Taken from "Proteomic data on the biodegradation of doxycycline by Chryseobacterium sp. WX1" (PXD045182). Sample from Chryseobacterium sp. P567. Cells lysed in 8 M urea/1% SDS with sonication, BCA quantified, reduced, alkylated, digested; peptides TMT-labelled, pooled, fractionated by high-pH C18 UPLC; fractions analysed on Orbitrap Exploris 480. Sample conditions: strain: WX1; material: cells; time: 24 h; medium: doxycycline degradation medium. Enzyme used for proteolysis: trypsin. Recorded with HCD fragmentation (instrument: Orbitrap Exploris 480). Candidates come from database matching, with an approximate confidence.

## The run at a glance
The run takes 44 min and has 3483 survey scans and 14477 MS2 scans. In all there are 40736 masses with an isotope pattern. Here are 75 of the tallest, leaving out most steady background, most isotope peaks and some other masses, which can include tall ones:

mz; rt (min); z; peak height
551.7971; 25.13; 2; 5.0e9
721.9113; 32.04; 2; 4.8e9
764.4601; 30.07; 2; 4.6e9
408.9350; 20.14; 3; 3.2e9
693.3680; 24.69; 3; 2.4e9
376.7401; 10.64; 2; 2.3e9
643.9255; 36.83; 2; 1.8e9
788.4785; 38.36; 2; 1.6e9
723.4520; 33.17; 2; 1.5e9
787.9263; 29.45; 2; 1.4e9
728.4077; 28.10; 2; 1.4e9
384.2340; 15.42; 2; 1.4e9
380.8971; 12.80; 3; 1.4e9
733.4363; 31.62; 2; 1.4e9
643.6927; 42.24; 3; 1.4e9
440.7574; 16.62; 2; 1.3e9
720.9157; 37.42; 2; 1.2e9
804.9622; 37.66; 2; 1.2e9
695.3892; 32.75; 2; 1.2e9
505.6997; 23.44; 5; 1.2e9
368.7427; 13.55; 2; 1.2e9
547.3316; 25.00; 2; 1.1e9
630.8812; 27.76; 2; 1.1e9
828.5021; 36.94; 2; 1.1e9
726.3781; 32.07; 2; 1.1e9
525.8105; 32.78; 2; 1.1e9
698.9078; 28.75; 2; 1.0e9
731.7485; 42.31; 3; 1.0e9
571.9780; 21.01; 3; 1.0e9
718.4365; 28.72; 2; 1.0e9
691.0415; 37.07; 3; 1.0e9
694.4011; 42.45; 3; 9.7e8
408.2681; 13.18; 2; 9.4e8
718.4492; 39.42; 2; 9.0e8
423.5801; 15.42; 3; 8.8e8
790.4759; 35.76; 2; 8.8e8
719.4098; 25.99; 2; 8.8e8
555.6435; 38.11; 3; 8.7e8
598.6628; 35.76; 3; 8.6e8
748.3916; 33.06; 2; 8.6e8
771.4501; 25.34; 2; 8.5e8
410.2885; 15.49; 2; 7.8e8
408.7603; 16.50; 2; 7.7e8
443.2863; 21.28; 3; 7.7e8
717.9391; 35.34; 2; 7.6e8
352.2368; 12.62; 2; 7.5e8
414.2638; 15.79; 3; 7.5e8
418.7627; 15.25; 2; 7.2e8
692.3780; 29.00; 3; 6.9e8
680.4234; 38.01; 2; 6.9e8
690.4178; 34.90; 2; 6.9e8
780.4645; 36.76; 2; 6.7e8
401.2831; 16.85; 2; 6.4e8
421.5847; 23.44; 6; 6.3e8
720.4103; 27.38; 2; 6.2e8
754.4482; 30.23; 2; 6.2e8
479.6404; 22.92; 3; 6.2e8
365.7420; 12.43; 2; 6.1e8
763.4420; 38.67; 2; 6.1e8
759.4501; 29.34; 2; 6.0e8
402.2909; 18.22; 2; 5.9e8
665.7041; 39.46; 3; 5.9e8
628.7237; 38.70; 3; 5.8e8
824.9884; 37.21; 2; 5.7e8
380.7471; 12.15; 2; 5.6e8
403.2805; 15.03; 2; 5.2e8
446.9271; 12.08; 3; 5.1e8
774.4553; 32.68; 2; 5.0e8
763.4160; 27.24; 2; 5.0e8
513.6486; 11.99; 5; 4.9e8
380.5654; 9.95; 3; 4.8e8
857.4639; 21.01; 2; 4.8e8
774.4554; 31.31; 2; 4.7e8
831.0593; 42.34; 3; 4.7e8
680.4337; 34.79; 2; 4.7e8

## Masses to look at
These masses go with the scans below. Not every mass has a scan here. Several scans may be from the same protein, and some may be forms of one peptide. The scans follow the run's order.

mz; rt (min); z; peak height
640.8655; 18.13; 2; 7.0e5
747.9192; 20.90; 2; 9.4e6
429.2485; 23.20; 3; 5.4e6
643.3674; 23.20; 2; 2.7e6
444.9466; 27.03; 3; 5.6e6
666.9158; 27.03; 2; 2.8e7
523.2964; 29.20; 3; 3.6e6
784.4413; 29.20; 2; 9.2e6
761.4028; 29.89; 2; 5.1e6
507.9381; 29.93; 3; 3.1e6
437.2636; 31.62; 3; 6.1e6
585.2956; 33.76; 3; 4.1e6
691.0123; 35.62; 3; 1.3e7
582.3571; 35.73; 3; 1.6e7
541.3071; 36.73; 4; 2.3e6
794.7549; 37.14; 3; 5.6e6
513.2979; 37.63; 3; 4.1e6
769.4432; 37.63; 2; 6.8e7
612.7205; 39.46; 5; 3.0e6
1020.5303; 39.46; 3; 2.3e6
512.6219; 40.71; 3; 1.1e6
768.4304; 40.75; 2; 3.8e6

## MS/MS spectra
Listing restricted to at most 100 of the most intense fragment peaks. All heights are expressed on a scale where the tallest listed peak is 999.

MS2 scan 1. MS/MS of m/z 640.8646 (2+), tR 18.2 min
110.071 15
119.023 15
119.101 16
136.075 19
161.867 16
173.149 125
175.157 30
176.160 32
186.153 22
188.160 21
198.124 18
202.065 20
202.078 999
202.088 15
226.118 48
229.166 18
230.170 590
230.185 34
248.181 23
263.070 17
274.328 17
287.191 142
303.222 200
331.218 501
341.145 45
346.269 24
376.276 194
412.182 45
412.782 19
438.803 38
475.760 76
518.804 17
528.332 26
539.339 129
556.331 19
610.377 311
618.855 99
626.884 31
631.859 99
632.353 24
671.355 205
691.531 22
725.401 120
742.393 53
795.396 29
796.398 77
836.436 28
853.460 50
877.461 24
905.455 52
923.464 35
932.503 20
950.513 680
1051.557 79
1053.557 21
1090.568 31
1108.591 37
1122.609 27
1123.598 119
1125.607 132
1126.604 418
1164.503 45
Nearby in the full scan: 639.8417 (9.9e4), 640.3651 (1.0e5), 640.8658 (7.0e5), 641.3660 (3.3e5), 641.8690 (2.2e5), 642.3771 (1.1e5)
Hits:
#1 [+229.1629]-TPQDAYK[+229.1629], 99%
Peak identities:
* 950.513 = y6
* 230.170 = tag ion
* 331.218 = b1
* 610.377 = y3
* 671.355 = b4
* 303.222 = a1
* 376.276 = y1
* 539.339 = y2
* 725.401 = y4
* 631.859 = parent-18^2
* 475.760 = y6^2
* 742.393 = b5
* 905.455 = b6
* 853.460 = y5
* 226.118 = internal-PQ
* 341.145 = internal-PQD
* 412.182 = internal-PQDA
* 836.436 = y5-17
* 528.332 = a3
* 877.461 = a6
* 632.353 = parent-17^2
* 932.503 = y6-18
* 556.331 = b3
* 136.075 = Imm-Y
* 198.124 = internal-PQ-28

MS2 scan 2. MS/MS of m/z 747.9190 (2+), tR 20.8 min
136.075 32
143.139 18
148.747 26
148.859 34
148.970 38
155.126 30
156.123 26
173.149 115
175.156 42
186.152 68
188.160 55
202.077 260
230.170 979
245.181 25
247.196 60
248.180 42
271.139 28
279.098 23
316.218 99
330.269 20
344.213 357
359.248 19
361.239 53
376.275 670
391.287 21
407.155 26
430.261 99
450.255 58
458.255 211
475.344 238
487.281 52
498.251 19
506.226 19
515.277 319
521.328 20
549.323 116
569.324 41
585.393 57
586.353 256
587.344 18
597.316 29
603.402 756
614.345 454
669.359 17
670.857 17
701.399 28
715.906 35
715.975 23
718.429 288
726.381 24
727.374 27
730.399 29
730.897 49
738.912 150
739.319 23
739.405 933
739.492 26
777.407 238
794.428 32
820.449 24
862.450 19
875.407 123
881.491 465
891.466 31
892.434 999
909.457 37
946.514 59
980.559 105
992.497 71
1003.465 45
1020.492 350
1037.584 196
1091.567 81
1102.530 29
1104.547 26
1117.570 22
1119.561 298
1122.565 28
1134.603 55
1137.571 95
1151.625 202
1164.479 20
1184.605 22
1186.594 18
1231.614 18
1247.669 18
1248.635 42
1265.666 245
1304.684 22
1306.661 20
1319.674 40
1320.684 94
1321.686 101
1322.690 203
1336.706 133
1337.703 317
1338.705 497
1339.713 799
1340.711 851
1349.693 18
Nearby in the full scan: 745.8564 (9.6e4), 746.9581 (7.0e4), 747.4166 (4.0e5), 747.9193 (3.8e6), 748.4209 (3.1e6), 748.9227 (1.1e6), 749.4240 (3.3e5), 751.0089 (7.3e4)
Hits:
#1 [+229.1629]-NNGVYDQVK[+229.1629], 99%
Peak identities:
* 892.434 = b6
* 230.170 = tag ion
* 739.405 = parent-17^2
* 603.402 = y3
* 376.275 = y1
* 881.491 = y5
* 614.345 = b4
* 344.213 = b1
* 1020.492 = b7
* 515.277 = b3
* 1119.561 = b8
* 718.429 = y4
* 586.353 = a4
* 475.344 = y2
* 777.407 = b5
* 458.255 = b2
* 1151.625 = y8
* 1037.584 = y7
* 738.912 = parent-18^2
* 875.407 = b6-17
* 980.559 = y6
* 316.218 = a1
* 430.261 = a2
* 1091.567 = a8
* 992.497 = a7
* 585.393 = y3-18
* 1134.603 = y8-17
* 487.281 = a3
* 1003.465 = b7-17
* 136.075 = Imm-Y
* 597.316 = b4-17
* 1102.530 = b8-17
* 271.139 = internal-NGV
* 701.399 = y4-17
* 407.155 = internal-YDQ
* 279.098 = internal-YD
* 506.226 = internal-VYDQ
* 359.248 = y1-17
* 498.251 = b3-17

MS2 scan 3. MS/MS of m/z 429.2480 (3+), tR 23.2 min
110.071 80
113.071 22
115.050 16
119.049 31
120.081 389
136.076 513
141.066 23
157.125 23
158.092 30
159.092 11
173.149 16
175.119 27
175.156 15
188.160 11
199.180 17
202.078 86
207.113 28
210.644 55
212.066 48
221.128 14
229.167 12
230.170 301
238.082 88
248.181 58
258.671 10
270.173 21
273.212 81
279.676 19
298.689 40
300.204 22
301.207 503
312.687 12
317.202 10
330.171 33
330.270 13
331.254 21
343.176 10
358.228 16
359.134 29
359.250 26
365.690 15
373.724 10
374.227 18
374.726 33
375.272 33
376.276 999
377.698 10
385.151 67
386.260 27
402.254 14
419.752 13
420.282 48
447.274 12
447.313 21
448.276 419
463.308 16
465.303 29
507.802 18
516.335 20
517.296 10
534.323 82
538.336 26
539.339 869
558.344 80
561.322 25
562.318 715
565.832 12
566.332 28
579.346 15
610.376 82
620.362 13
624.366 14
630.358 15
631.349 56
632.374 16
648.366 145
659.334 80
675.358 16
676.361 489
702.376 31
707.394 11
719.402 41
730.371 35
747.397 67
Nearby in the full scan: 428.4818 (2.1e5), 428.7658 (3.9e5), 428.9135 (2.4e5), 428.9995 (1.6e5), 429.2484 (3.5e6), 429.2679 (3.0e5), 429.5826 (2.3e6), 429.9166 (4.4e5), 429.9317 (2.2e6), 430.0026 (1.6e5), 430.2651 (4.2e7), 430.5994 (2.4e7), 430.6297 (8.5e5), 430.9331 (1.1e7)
Hits:
#1 [+229.1629]-AFNNAYK[+229.1629], 99%
Peak identities:
* 376.276 = y1
* 539.339 = y2
* 562.318 = b3
* 136.076 = Imm-Y
* 301.207 = b1
* 676.361 = b4
* 448.276 = b2
* 120.081 = Imm-F
* 230.170 = tag ion
* 648.366 = a4
* 534.323 = a3
* 610.376 = y3
* 273.212 = a1
* 659.334 = b4-17
* 747.397 = b5
* 420.282 = a2
* 719.402 = a5
* 730.371 = b5-17
* 359.250 = y1-17
* 270.173 = y2^2
* 707.394 = y4-17

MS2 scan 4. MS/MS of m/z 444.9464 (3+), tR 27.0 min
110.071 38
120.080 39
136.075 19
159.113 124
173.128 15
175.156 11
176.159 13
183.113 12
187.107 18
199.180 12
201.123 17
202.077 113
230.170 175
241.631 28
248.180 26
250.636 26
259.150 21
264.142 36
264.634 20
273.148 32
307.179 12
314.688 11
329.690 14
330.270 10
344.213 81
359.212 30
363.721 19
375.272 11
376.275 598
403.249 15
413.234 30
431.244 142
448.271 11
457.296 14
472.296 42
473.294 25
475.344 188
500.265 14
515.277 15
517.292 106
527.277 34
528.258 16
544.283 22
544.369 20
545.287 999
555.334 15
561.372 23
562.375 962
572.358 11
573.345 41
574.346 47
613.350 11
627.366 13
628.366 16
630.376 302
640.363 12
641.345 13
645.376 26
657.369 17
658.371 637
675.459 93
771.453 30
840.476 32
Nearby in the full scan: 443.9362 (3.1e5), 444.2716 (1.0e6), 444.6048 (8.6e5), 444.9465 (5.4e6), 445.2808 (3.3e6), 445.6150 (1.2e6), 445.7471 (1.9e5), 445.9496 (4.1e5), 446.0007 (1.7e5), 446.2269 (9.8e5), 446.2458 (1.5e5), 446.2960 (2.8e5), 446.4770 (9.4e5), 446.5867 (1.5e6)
Hits:
#1 [+229.1629]-NSNLISVK[+229.1629], 99%
Peak identities:
* 545.287 = b3
* 562.375 = y3
* 658.371 = b4
* 376.275 = y1
* 630.376 = a4
* 475.344 = y2
* 230.170 = tag ion
* 431.244 = b2
* 159.113 = internal-SV-28
* 517.292 = a3
* 675.459 = y4
* 344.213 = b1
* 527.277 = b3-18
* 840.476 = b6-18
* 413.234 = b2-18
* 771.453 = b5
* 544.369 = y3-18
* 187.107 = internal-SV
* 201.123 = internal-IS
* 528.258 = b3-17
* 173.128 = internal-IS-28
* 403.249 = a2
* 641.345 = b4-17
* 183.113 = internal-IS-18
* 640.363 = b4-18

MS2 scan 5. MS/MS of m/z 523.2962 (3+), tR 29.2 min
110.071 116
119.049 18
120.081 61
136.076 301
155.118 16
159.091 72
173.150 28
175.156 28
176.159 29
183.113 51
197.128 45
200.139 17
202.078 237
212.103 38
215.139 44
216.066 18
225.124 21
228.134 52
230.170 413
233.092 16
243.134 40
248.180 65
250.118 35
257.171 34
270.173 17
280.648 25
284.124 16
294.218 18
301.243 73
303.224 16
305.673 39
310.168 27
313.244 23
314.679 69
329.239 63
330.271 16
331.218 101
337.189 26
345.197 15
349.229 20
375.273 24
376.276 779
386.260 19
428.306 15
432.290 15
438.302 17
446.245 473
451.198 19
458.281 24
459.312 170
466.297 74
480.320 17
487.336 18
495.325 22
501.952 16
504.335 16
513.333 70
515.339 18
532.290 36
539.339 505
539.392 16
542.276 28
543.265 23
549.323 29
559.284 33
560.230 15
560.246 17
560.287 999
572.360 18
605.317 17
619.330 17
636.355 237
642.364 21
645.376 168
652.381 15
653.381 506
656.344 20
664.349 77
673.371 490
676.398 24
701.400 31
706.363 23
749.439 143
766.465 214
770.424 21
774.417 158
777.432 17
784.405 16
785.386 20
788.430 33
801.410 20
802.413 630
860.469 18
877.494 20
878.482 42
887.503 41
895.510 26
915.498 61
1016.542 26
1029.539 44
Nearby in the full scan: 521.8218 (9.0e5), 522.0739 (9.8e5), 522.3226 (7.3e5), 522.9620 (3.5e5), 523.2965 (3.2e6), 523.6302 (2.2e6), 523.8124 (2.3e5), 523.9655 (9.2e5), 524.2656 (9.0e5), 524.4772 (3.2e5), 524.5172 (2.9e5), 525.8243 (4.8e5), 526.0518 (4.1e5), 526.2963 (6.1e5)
Hits:
#1 [+229.1629]-TN[+0.9840]NLELNYK[+229.1629], 98%
Peak identities:
* 560.287 = b3
* 376.276 = y1
* 802.413 = b5
* 653.381 = y3
* 539.339 = y2
* 673.371 = b4
* 446.245 = b2
* 230.170 = tag ion
* 136.076 = Imm-Y
* 636.355 = y3-17
* 766.465 = y4
* 645.376 = a4
* 774.417 = a5
* 749.439 = y4-17
* 331.218 = b1
* 915.498 = b6
* 228.134 = internal-NL
* 1029.539 = b7
* 215.139 = internal-LE-28
* 878.482 = y5-17
* 887.503 = a6
* 243.134 = internal-LE
* 532.290 = a3
* 542.276 = b3-18
* 895.510 = y5
* 543.265 = b3-17
* 225.124 = internal-LE-18
* 785.386 = b5-17
* 877.494 = y5-18
* 656.344 = b4-17
* 619.330 = y8^2
* 270.173 = y2^2
* 200.139 = internal-NL-28
* 784.405 = b5-18
* 303.224 = a1

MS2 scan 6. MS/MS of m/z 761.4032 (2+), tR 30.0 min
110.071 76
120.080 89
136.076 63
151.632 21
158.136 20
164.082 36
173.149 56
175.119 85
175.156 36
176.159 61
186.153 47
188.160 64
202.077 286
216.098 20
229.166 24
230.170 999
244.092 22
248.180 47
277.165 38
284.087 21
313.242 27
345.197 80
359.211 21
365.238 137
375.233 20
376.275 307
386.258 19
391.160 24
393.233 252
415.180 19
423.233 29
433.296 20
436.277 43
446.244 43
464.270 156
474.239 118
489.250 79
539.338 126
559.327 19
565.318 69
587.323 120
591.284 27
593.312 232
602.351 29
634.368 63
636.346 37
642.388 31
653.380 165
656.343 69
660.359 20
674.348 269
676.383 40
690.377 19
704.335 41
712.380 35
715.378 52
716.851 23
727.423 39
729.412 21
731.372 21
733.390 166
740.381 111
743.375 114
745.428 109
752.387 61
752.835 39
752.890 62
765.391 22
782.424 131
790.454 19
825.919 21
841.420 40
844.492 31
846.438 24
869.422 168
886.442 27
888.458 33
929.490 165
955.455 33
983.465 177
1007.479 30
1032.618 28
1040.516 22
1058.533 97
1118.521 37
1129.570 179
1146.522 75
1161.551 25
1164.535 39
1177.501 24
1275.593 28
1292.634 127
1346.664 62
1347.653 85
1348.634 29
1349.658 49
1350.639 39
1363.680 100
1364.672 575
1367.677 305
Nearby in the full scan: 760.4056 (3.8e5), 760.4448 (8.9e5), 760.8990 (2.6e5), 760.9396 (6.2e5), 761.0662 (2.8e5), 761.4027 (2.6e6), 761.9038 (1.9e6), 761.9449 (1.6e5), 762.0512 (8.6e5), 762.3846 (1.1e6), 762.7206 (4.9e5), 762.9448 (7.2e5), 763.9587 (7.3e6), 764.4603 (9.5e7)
Hits:
#1 [+229.1629]-YAEFENYK[+229.1629], 99%
Peak identities:
* 230.170 = tag ion
* 376.275 = y1
* 393.233 = b1
* 593.312 = b3
* 1129.570 = y7
* 983.465 = b6
* 869.422 = b5
* 929.490 = y5
* 653.380 = y3
* 464.270 = b2
* 365.238 = a1
* 782.424 = y4
* 539.338 = y2
* 740.381 = b4
* 1058.533 = y6
* 120.080 = Imm-F
* 1146.522 = b7
* 565.318 = a3
* 136.076 = Imm-Y
* 752.890 = parent-17^2
* 436.277 = a2
* 391.160 = internal-FEN
* 765.391 = y4-17
* 1040.516 = y6-18

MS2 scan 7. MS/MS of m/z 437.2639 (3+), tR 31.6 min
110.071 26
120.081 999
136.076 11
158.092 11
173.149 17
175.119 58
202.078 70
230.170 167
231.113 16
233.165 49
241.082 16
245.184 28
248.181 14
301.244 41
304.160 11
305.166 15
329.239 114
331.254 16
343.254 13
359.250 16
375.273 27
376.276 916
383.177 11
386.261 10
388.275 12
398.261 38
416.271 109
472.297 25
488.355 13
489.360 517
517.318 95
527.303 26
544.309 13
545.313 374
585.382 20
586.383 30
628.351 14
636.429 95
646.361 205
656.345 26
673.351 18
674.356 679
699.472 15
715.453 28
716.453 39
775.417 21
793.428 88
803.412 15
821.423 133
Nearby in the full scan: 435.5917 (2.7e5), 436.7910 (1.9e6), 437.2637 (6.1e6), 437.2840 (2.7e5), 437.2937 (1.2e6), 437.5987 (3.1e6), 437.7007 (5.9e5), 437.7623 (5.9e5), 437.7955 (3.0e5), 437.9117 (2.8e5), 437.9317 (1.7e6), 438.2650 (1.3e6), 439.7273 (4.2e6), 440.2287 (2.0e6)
Hits:
#1 [+229.1629]-VSEEFLK[+229.1629], 85%
Peak identities:
* 120.081 = Imm-F
* 376.276 = y1
* 674.356 = b4
* 489.360 = y2
* 545.313 = b3
* 646.361 = a4
* 230.170 = tag ion
* 821.423 = b5
* 329.239 = b1
* 416.271 = b2
* 517.318 = a3
* 636.429 = y3
* 793.428 = a5
* 301.244 = a1
* 398.261 = b2-18
* 245.184 = y2^2
* 656.345 = b4-18
* 527.303 = b3-18
* 359.250 = y1-17
* 803.412 = b5-18
* 388.275 = a2

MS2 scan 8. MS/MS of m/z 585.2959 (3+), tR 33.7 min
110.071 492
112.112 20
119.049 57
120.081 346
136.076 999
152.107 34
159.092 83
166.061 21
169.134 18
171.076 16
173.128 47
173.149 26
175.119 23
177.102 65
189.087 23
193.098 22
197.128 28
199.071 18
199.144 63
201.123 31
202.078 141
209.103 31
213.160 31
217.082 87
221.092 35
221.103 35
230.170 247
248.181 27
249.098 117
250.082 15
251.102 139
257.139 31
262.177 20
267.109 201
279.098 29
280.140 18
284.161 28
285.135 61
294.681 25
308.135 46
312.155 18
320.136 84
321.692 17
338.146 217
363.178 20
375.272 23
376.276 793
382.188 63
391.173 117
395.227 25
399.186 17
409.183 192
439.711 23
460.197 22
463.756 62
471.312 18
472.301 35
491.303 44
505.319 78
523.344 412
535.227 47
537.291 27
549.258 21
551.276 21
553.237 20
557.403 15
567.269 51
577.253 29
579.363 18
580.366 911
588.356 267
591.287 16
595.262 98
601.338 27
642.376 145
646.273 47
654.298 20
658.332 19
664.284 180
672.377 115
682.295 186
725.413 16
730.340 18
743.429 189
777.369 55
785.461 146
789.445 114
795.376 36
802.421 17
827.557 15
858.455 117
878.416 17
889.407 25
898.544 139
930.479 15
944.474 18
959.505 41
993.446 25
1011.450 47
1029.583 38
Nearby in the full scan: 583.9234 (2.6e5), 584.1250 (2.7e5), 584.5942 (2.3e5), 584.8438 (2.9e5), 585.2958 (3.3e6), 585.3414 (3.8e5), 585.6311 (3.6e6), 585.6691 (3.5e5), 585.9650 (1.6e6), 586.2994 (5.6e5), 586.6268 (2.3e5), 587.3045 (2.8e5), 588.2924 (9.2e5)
Hits:
#1 EHAAWSLTDYGFK[+229.1629], 99%
Peak identities:
* 136.076 = Imm-Y
* 580.366 = y3
* 376.276 = y1
* 110.071 = Imm-H
* 523.344 = y2
* 120.081 = Imm-F
* 230.170 = tag ion
* 338.146 = b3
* 267.109 = b2
* 409.183 = b4
* 743.429 = y4
* 682.295 = b6
* 664.284 = b6-18
* 251.102 = internal-DY-28
* 858.455 = y5
* 391.173 = b4-18
* 249.098 = b2-18
* 595.262 = b5
* 217.082 = internal-TD
* 320.136 = b3-18
* 159.092 = Imm-W
* 777.369 = b7-18
* 567.269 = a5
* 173.128 = internal-SL-28
* 1011.450 = b9
* 959.505 = y6
* 795.376 = b7
* 221.092 = internal-YG
* 201.123 = internal-SL
* 209.103 = internal-HA
* 577.253 = b5-18
* 279.098 = internal-DY
* 993.446 = b9-18
* 189.087 = internal-TD-28
* 439.711 = b8-18^2
* 193.098 = internal-YG-28
* 654.298 = a6
* 262.177 = y2^2
* 199.071 = internal-TD-18
* 280.140 = internal-HAA
* 878.416 = b8-18
* 725.413 = y4-18

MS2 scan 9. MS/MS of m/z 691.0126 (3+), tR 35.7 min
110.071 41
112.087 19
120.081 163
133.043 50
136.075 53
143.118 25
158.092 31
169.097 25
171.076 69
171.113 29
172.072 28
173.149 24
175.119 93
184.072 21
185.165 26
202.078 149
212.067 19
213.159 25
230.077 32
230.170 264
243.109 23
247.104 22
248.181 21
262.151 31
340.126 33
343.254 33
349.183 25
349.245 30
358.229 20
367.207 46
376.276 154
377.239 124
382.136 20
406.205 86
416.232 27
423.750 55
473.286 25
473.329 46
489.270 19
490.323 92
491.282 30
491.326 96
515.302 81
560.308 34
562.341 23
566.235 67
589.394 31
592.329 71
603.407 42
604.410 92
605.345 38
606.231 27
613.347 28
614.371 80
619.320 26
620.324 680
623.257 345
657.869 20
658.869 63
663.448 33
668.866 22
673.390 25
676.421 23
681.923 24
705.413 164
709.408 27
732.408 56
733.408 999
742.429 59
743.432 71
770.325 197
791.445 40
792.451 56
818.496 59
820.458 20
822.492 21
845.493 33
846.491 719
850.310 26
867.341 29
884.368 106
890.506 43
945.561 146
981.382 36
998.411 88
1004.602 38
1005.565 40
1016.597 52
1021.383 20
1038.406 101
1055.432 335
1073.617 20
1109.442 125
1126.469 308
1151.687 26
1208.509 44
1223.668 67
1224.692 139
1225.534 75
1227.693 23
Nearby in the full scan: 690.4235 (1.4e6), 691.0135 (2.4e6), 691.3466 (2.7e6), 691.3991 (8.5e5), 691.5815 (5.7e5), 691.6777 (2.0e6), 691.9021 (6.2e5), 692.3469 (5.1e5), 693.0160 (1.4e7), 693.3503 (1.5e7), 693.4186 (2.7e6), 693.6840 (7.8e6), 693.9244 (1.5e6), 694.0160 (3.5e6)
Hits:
#1 [+229.1629]-FGGEILVAGNNFGC[+57.0215]GSSR, 99%
Peak identities:
* 733.408 = b5
* 846.491 = b6
* 620.324 = b4
* 623.257 = y6
* 1055.432 = y10
* 1126.469 = y11
* 230.170 = tag ion
* 770.325 = y7
* 705.413 = a5
* 120.081 = Imm-F
* 945.561 = b7
* 1109.442 = y11-17
* 377.239 = b1
* 884.368 = y8
* 1038.406 = y10-17
* 175.119 = y1
* 998.411 = y9
* 406.205 = y4
* 1225.534 = y12
* 592.329 = a4
* 566.235 = y5
* 818.496 = a6
* 1016.597 = b8
* 133.043 = Imm-C(cam)
* 1208.509 = y12-17
* 981.382 = y9-17
* 158.092 = y1-17
* 262.151 = y2
* 349.245 = a1
* 491.282 = b3
* 171.113 = internal-VA
* 867.341 = y8-17
* 172.072 = internal-GN
* 606.231 = y6-17
* 185.165 = internal-LV-28
* 213.159 = internal-LV
* 349.183 = y3
* 143.118 = internal-VA-28
* 243.109 = internal-AGN
* 1073.617 = b9
* 112.087 = Imm-R-17
Likely co-fragmented peptide: [+229.1629]-GAMALFGEK[+229.1629], 2+, precursor 691.40. Ions: b2 358.229, y1 376.276, b3 489.270, b4 560.308, y3 562.341, b5 673.390, y4 709.408, b6 820.458, y5 822.492

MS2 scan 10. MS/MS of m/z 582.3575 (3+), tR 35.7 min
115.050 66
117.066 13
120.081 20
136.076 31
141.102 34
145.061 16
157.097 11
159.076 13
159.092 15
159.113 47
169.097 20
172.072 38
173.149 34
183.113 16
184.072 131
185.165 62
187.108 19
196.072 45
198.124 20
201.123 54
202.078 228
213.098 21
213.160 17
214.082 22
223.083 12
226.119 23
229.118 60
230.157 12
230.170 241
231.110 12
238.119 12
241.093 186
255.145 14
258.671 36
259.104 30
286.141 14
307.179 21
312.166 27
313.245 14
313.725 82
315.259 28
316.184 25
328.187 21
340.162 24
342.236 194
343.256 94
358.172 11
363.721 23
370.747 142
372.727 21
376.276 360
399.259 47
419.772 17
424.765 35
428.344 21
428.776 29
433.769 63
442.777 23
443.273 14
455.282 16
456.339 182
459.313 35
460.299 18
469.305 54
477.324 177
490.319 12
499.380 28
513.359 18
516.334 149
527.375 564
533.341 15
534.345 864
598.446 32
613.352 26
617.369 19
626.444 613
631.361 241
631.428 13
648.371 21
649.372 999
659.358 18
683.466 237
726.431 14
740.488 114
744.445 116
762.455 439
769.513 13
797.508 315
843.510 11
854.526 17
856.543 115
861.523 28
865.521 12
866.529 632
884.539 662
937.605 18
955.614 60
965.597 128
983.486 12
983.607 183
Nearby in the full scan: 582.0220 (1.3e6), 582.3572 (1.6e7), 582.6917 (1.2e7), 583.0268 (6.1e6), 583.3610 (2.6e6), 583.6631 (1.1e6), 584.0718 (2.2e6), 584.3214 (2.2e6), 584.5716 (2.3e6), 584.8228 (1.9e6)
Hits:
#1 [+229.1629]-LLAVGGGSVIDGTK[+229.1629], 99%
Peak identities:
* 649.372 = y4
* 534.345 = y3
* 884.539 = b8
* 866.529 = b8-18
* 626.444 = b4
* 527.375 = b3
* 762.455 = y5
* 376.276 = y1
* 797.508 = b7
* 631.361 = y4-18
* 230.170 = tag ion
* 683.466 = b5
* 983.607 = b9
* 456.339 = b2
* 477.324 = y2
* 516.334 = y3-18
* 965.597 = b9-18
* 744.445 = y5-18
* 856.543 = a8
* 740.488 = b6
* 343.256 = b1
* 115.050 = internal-GG
* 185.165 = internal-VI-28
* 955.614 = a9
* 229.118 = internal-ID
* 201.123 = internal-ID-28
* 159.113 = internal-SV-28
* 172.072 = internal-GGG
* 258.671 = y3-18^2
* 459.313 = y2-18
* 598.446 = a4
* 259.104 = internal-GGGS
* 499.380 = a3
* 861.523 = y6
* 315.259 = a1
* 316.184 = y4-18^2
* 372.727 = y5-18^2
* 328.187 = internal-VID
* 428.344 = a2
* 169.097 = internal-SV-18
* 187.108 = internal-SV
* 460.299 = y2-17
* 213.160 = internal-VI
* 145.061 = internal-GS
* 286.141 = internal-IDG
* 117.066 = internal-GS-28
* 159.076 = internal-GT
* 769.513 = a7
* 157.097 = internal-VG
* 843.510 = y6-18

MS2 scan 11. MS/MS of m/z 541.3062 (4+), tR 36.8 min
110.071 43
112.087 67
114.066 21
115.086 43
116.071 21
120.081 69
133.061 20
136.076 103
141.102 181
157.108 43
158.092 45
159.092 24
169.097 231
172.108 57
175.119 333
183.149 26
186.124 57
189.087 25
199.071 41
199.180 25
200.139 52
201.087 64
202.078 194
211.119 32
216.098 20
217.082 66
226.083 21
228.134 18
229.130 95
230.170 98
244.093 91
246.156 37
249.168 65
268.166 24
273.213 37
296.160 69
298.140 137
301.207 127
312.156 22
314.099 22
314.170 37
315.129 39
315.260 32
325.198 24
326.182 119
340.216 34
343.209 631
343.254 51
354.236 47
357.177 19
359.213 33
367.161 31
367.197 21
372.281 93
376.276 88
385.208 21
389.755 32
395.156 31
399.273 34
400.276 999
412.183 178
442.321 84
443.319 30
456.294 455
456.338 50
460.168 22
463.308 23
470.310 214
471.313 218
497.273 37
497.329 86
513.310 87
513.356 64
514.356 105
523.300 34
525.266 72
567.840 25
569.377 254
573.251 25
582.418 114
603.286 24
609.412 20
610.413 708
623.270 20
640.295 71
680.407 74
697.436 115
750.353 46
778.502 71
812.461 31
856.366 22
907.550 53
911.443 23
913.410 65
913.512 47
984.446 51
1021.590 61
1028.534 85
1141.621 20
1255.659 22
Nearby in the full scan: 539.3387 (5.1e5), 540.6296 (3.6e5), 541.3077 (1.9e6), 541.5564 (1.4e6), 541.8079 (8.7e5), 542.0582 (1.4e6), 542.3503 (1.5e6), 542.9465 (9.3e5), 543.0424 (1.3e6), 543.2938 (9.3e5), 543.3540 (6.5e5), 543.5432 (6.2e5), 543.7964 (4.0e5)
Hits:
#1 [+229.1629]-AVPLPAENIDTDQIIPAR, 99%
Peak identities:
* 400.276 = b2
* 610.413 = b4
* 343.209 = y3
* 456.294 = y4
* 175.119 = y1
* 569.377 = y5
* 169.097 = internal-PA
* 141.102 = internal-PA-28
* 412.183 = internal-PAEN
* 298.140 = internal-PAE
* 301.207 = b1
* 326.182 = y3-17
* 697.436 = y6
* 582.418 = a4
* 230.170 = tag ion
* 229.130 = y2-17
* 372.281 = a2
* 244.093 = internal-EN
* 497.329 = b3
* 1028.534 = y9
* 680.407 = y6-17
* 525.266 = internal-PAENI
* 778.502 = b6
* 640.295 = internal-PAENID
* 112.087 = Imm-R-17
* 217.082 = internal-DT
* 201.087 = internal-AE
* 1021.590 = b8
* 172.108 = y3^2
* 907.550 = b7
* 200.139 = internal-NI-28
* 913.512 = y8
* 158.092 = y1-17
* 157.108 = y1-18
* 199.071 = internal-DT-18
* 315.129 = internal-AEN
* 246.156 = y2
* 273.213 = a1
* 812.461 = y7
* 189.087 = internal-DT-28
* 325.198 = y3-18
* 460.168 = internal-DTDQ
* 1255.659 = y11
* 226.083 = internal-EN-18
* 216.098 = internal-EN-28
* 1141.621 = y10
* 357.177 = internal-ENI
* 228.134 = internal-NI

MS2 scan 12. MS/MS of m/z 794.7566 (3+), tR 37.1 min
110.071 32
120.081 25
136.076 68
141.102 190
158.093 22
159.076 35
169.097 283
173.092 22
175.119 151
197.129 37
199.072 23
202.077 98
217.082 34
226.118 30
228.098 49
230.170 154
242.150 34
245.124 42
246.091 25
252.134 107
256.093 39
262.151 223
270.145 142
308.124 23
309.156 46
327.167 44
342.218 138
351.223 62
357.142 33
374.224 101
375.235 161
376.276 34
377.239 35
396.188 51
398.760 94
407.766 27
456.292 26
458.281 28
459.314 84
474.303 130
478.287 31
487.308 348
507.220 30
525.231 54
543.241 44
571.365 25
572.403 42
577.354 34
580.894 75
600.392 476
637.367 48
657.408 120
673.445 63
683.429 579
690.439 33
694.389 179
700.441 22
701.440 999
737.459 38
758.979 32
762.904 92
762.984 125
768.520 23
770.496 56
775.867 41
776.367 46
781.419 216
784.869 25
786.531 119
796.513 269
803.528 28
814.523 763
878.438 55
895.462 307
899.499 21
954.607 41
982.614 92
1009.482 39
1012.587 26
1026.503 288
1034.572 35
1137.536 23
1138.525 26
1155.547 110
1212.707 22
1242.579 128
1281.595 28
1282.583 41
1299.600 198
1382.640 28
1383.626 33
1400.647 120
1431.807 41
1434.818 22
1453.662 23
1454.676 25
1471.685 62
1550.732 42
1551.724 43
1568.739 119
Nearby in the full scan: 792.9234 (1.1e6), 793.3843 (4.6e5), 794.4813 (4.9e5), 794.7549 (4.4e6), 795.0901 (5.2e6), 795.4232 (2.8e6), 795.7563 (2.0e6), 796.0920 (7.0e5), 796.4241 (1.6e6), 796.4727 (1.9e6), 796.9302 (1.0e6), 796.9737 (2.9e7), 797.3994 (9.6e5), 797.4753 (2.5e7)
Hits:
#1 [+229.1629]-GSILTLPATGSEMNSGYVISR, 99%
Peak identities:
* 701.440 = b5
* 814.523 = b6
* 683.429 = b5-18
* 600.392 = b4
* 487.308 = b3
* 895.462 = y8
* 1026.503 = y9
* 169.097 = internal-PA
* 796.513 = b6-18
* 262.151 = y2
* 781.419 = y7
* 1299.600 = y12
* 141.102 = internal-PA-28
* 694.389 = y6
* 375.235 = y3
* 230.170 = tag ion
* 175.119 = y1
* 270.145 = internal-PAT
* 474.303 = y4
* 1242.579 = y11
* 1400.647 = y13
* 1568.739 = y15
* 786.531 = a6
* 1155.547 = y10
* 252.134 = internal-PAT-18
* 374.224 = b2
* 982.614 = b8
* 459.314 = a3
* 136.076 = Imm-Y
* 673.445 = a5
* 1471.685 = y14
* 878.438 = y8-17
* 637.367 = y5
* 776.367 = y15-18^2+i
* 327.167 = internal-PATG
* 543.241 = internal-PATGSE
* 1551.724 = y15-17
* 245.124 = y2-17
* 1550.732 = y15-18
* 775.867 = y15-18^2
* 1282.583 = y12-17
* 1009.482 = y9-17
* 159.076 = internal-TG
* 217.082 = internal-SE
* 1383.626 = y13-17
* 1281.595 = y12-18
* 1382.640 = y13-18
* 456.292 = y4-18
* 1138.525 = y10-17
* 784.869 = y15^2
* 1454.676 = y14-18+i
* 246.091 = internal-MN
* 308.124 = internal-SGY
* 199.072 = internal-SE-18
* 1453.662 = y14-18
* 1137.536 = y10-18
* 158.093 = y1-17
* 173.092 = internal-AT

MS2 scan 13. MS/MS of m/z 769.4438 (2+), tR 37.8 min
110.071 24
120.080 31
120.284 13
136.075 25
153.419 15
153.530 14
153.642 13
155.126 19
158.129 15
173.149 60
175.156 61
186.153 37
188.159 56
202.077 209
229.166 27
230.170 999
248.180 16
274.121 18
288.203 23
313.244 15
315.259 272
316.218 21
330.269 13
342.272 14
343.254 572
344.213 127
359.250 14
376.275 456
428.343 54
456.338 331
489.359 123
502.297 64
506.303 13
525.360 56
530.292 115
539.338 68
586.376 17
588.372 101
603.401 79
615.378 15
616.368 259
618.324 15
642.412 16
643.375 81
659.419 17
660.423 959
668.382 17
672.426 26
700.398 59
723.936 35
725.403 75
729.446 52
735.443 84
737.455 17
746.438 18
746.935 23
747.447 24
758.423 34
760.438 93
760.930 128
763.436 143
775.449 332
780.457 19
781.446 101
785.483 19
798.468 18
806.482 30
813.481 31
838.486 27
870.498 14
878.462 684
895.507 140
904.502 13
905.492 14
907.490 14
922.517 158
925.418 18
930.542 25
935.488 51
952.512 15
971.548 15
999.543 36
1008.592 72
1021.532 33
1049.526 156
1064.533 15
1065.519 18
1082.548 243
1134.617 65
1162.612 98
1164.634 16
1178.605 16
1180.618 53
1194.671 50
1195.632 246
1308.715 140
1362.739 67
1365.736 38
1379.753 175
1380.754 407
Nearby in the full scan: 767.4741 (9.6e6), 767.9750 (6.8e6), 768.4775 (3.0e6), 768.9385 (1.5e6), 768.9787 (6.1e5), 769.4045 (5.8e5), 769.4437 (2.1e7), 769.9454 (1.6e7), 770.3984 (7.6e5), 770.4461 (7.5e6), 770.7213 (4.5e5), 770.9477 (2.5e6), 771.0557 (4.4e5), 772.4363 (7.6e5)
Hits:
#1 [+229.1629]-NWLGLGEYK[+229.1629], 99%
Peak identities:
* 230.170 = tag ion
* 376.275 = y1
* 895.507 = y6
* 760.930 = parent-17^2
* 344.213 = b1
* 530.292 = b2
* 1162.612 = b8
* 760.438 = parent-18^2
* 643.375 = b3
* 725.403 = y4
* 1008.592 = y7
* 539.338 = y2
* 1134.617 = a8
* 502.297 = a2
* 700.398 = b4
* 1194.671 = y8
* 999.543 = b7
* 813.481 = b5
* 838.486 = y5
* 136.075 = Imm-Y
* 316.218 = a1
* 785.483 = a5
* 668.382 = y3
* 971.548 = a7
* 615.378 = a3
* 870.498 = b6
* 359.250 = y1-17

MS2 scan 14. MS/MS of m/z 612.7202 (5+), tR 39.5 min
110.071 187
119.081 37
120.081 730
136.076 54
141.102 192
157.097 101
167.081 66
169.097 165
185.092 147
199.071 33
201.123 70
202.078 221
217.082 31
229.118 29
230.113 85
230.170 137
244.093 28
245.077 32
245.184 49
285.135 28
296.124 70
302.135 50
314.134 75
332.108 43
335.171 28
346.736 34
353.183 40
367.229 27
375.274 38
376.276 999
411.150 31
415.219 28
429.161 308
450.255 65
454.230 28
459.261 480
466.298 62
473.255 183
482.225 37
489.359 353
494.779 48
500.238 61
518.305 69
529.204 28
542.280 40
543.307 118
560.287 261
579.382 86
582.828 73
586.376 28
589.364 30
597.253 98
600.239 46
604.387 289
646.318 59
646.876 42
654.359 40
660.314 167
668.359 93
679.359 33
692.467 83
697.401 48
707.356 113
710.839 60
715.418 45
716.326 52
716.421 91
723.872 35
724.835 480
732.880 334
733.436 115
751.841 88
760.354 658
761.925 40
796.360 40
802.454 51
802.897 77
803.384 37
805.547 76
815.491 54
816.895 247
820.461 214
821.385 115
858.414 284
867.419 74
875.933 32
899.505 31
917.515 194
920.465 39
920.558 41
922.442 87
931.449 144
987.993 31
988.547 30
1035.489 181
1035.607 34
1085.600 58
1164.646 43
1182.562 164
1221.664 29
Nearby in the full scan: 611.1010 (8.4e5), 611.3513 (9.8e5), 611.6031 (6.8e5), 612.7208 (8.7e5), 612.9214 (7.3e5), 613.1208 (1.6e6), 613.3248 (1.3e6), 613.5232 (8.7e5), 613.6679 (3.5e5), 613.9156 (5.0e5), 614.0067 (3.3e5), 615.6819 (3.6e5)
Hits:
#1 [+229.1629]-AGDSFNVDFHEAITQIPAPSEDLK[+229.1629], 99%
Peak identities:
* 376.276 = y1
* 120.081 = Imm-F
* 760.354 = b12^2
* 459.261 = y6^2
* 724.835 = b11^2
* 489.359 = y2
* 429.161 = internal-PSED
* 604.387 = y3
* 858.414 = b14-18^2
* 560.287 = b4
* 816.895 = b13^2
* 820.461 = y5
* 917.515 = y6
* 141.102 = internal-PA-28
* 110.071 = Imm-H
* 473.255 = b3
* 1035.489 = b8
* 660.314 = b10^2
* 169.097 = internal-PA
* 1182.562 = b9
* 185.092 = internal-PS
* 931.449 = b15^2
* 230.170 = tag ion
* 543.307 = y8^2
* 707.356 = b5
* 157.097 = internal-PS-28
* 597.253 = internal-PAPSED
* 751.841 = b12-17^2
* 922.442 = b15-18^2
* 230.113 = internal-TQ
* 314.134 = internal-PSE
* 867.419 = b14^2
* 296.124 = internal-PSE-18
* 201.123 = internal-DL-28
* 167.081 = internal-PS-18
* 450.255 = y6-18^2
* 1085.600 = y8
* 716.326 = b11-17^2
* 802.454 = y5-18
* 245.184 = y2^2
* 494.779 = y7^2
* 715.418 = y4-18
* 332.108 = internal-SED
* 542.280 = b4-18
* 353.183 = internal-PAPS
* 920.465 = b7
* 803.384 = b6-18
* 482.225 = internal-PAPSE
* 679.359 = a5
* 199.071 = internal-SE-18
* 245.077 = internal-ED
* 899.505 = y6-18
* 217.082 = internal-SE
* 987.993 = b16^2
* 988.547 = y7
* 229.118 = internal-DL
* 529.204 = internal-DFHE
* 285.135 = internal-FH
* 415.219 = internal-EAIT
* 586.376 = y3-18

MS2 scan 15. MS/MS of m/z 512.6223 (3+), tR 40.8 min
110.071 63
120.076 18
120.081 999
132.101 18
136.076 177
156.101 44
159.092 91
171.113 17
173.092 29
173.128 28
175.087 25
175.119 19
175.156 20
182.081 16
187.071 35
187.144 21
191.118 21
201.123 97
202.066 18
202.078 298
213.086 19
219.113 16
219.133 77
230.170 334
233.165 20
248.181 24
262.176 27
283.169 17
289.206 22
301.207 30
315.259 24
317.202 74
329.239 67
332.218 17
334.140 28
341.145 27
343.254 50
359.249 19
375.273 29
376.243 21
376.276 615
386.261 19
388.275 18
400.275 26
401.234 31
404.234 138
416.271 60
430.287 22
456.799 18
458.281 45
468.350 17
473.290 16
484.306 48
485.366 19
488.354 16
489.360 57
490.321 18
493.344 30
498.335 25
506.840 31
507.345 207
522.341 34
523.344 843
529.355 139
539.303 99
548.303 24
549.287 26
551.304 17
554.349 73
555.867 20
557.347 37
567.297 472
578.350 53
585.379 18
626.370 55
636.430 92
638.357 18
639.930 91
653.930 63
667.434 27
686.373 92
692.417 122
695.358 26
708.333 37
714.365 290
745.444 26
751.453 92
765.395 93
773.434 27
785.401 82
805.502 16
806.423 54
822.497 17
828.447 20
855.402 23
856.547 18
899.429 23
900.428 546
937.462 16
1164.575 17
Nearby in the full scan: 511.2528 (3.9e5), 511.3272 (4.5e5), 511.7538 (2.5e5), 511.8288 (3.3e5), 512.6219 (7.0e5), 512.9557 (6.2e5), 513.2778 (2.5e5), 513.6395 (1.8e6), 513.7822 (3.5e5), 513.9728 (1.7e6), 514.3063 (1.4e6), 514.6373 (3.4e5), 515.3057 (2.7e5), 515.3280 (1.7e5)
Hits:
#1 [+229.1629]-SSYFADIFK[+229.1629], 99%
Peak identities:
* 120.081 = Imm-F
* 523.344 = y2
* 376.276 = y1
* 900.428 = b6
* 567.297 = b3
* 230.170 = tag ion
* 714.365 = b4
* 136.076 = Imm-Y
* 404.234 = b2
* 539.303 = a3
* 751.453 = y4
* 686.373 = a4
* 636.430 = y3
* 785.401 = b5
* 317.202 = b1
* 187.071 = internal-AD
* 334.140 = internal-FAD
* 262.176 = y2^2
* 549.287 = b3-18
* 289.206 = a1
* 191.118 = internal-FA-28
* 376.243 = a2
* 359.249 = y1-17
* 822.497 = y5
* 219.113 = internal-FA

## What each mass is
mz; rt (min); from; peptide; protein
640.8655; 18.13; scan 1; [+229.1629]-TPQDAYK[+229.1629]; Iron-containing alcohol dehydrogenase (A0A411DM07)
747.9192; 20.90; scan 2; [+229.1629]-NNGVYDQVK[+229.1629]; Iron-containing alcohol dehydrogenase (A0A411DM07)
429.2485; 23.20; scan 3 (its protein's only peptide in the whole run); [+229.1629]-AFNNAYK[+229.1629]; M28 family peptidase (A0A411DTE9) (rests on one peptide)
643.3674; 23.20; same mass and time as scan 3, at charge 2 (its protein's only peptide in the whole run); [+229.1629]-AFNNAYK[+229.1629]; M28 family peptidase (A0A411DTE9) (rests on one peptide)
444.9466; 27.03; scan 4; [+229.1629]-NSNLISVK[+229.1629]; ATPase (A0A411DST1)
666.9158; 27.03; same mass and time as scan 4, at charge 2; [+229.1629]-NSNLISVK[+229.1629]; ATPase (A0A411DST1)
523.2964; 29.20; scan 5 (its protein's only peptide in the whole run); [+229.1629]-TN[+0.9840]NLELNYK[+229.1629]; M28 family peptidase (A0A411DTE9) (rests on one peptide)
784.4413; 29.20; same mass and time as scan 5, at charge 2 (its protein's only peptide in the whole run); [+229.1629]-TN[+0.9840]NLELNYK[+229.1629]; M28 family peptidase (A0A411DTE9) (rests on one peptide)
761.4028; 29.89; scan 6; [+229.1629]-YAEFENYK[+229.1629]; grpE
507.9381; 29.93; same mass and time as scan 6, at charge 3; [+229.1629]-YAEFENYK[+229.1629]; grpE
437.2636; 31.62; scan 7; [+229.1629]-VSEEFLK[+229.1629]; leuD
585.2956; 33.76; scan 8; EHAAWSLTDYGFK[+229.1629]; leuD
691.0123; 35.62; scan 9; [+229.1629]-FGGEILVAGNNFGC[+57.0215]GSSR; leuD
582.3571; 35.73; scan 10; [+229.1629]-LLAVGGGSVIDGTK[+229.1629]; Iron-containing alcohol dehydrogenase (A0A411DM07)
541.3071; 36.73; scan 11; [+229.1629]-AVPLPAENIDTDQIIPAR; leuD
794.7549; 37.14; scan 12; [+229.1629]-GSILTLPATGSEMNSGYVISR; Iron-containing alcohol dehydrogenase (A0A411DM07)
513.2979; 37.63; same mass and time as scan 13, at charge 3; [+229.1629]-NWLGLGEYK[+229.1629]; Iron-containing alcohol dehydrogenase (A0A411DM07)
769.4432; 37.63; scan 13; [+229.1629]-NWLGLGEYK[+229.1629]; Iron-containing alcohol dehydrogenase (A0A411DM07)
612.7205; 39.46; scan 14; [+229.1629]-AGDSFNVDFHEAITQIPAPSEDLK[+229.1629]; grpE
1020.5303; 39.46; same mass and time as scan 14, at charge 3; [+229.1629]-AGDSFNVDFHEAITQIPAPSEDLK[+229.1629]; grpE
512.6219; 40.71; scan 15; [+229.1629]-SSYFADIFK[+229.1629]; leuD
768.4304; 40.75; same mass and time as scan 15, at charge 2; [+229.1629]-SSYFADIFK[+229.1629]; leuD

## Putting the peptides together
- Scans 1, 2, 10, 12 and 13: 5 peptides of Iron-containing alcohol dehydrogenase (EU348_09480, A0A411DM07, Chryseobacterium indologenes). These scans cover residues 43-51, 89-102, 133-153, 364-372 and 375-381 of its 387 residues.
- Scans 3 and 5: 2 peptides of M28 family peptidase (EU348_21680, A0A411DTE9, Chryseobacterium indologenes). These scans cover residues 38-44 and 260-268 of its 346 residues.
- Scans 6 and 14: 2 peptides of Protein GrpE (grpE, A0AAD0YZ20, Chryseobacterium indologenes). These scans cover residues 50-57 and 128-151 of its 178 residues.
- Scans 7, 8, 9, 11 and 15: 5 peptides of 3-isopropylmalate dehydratase small subunit (leuD, A0A411DMS8, Chryseobacterium indologenes). These scans cover residues 11-28, 66-96, 100-108 and 121-127 of its 202 residues.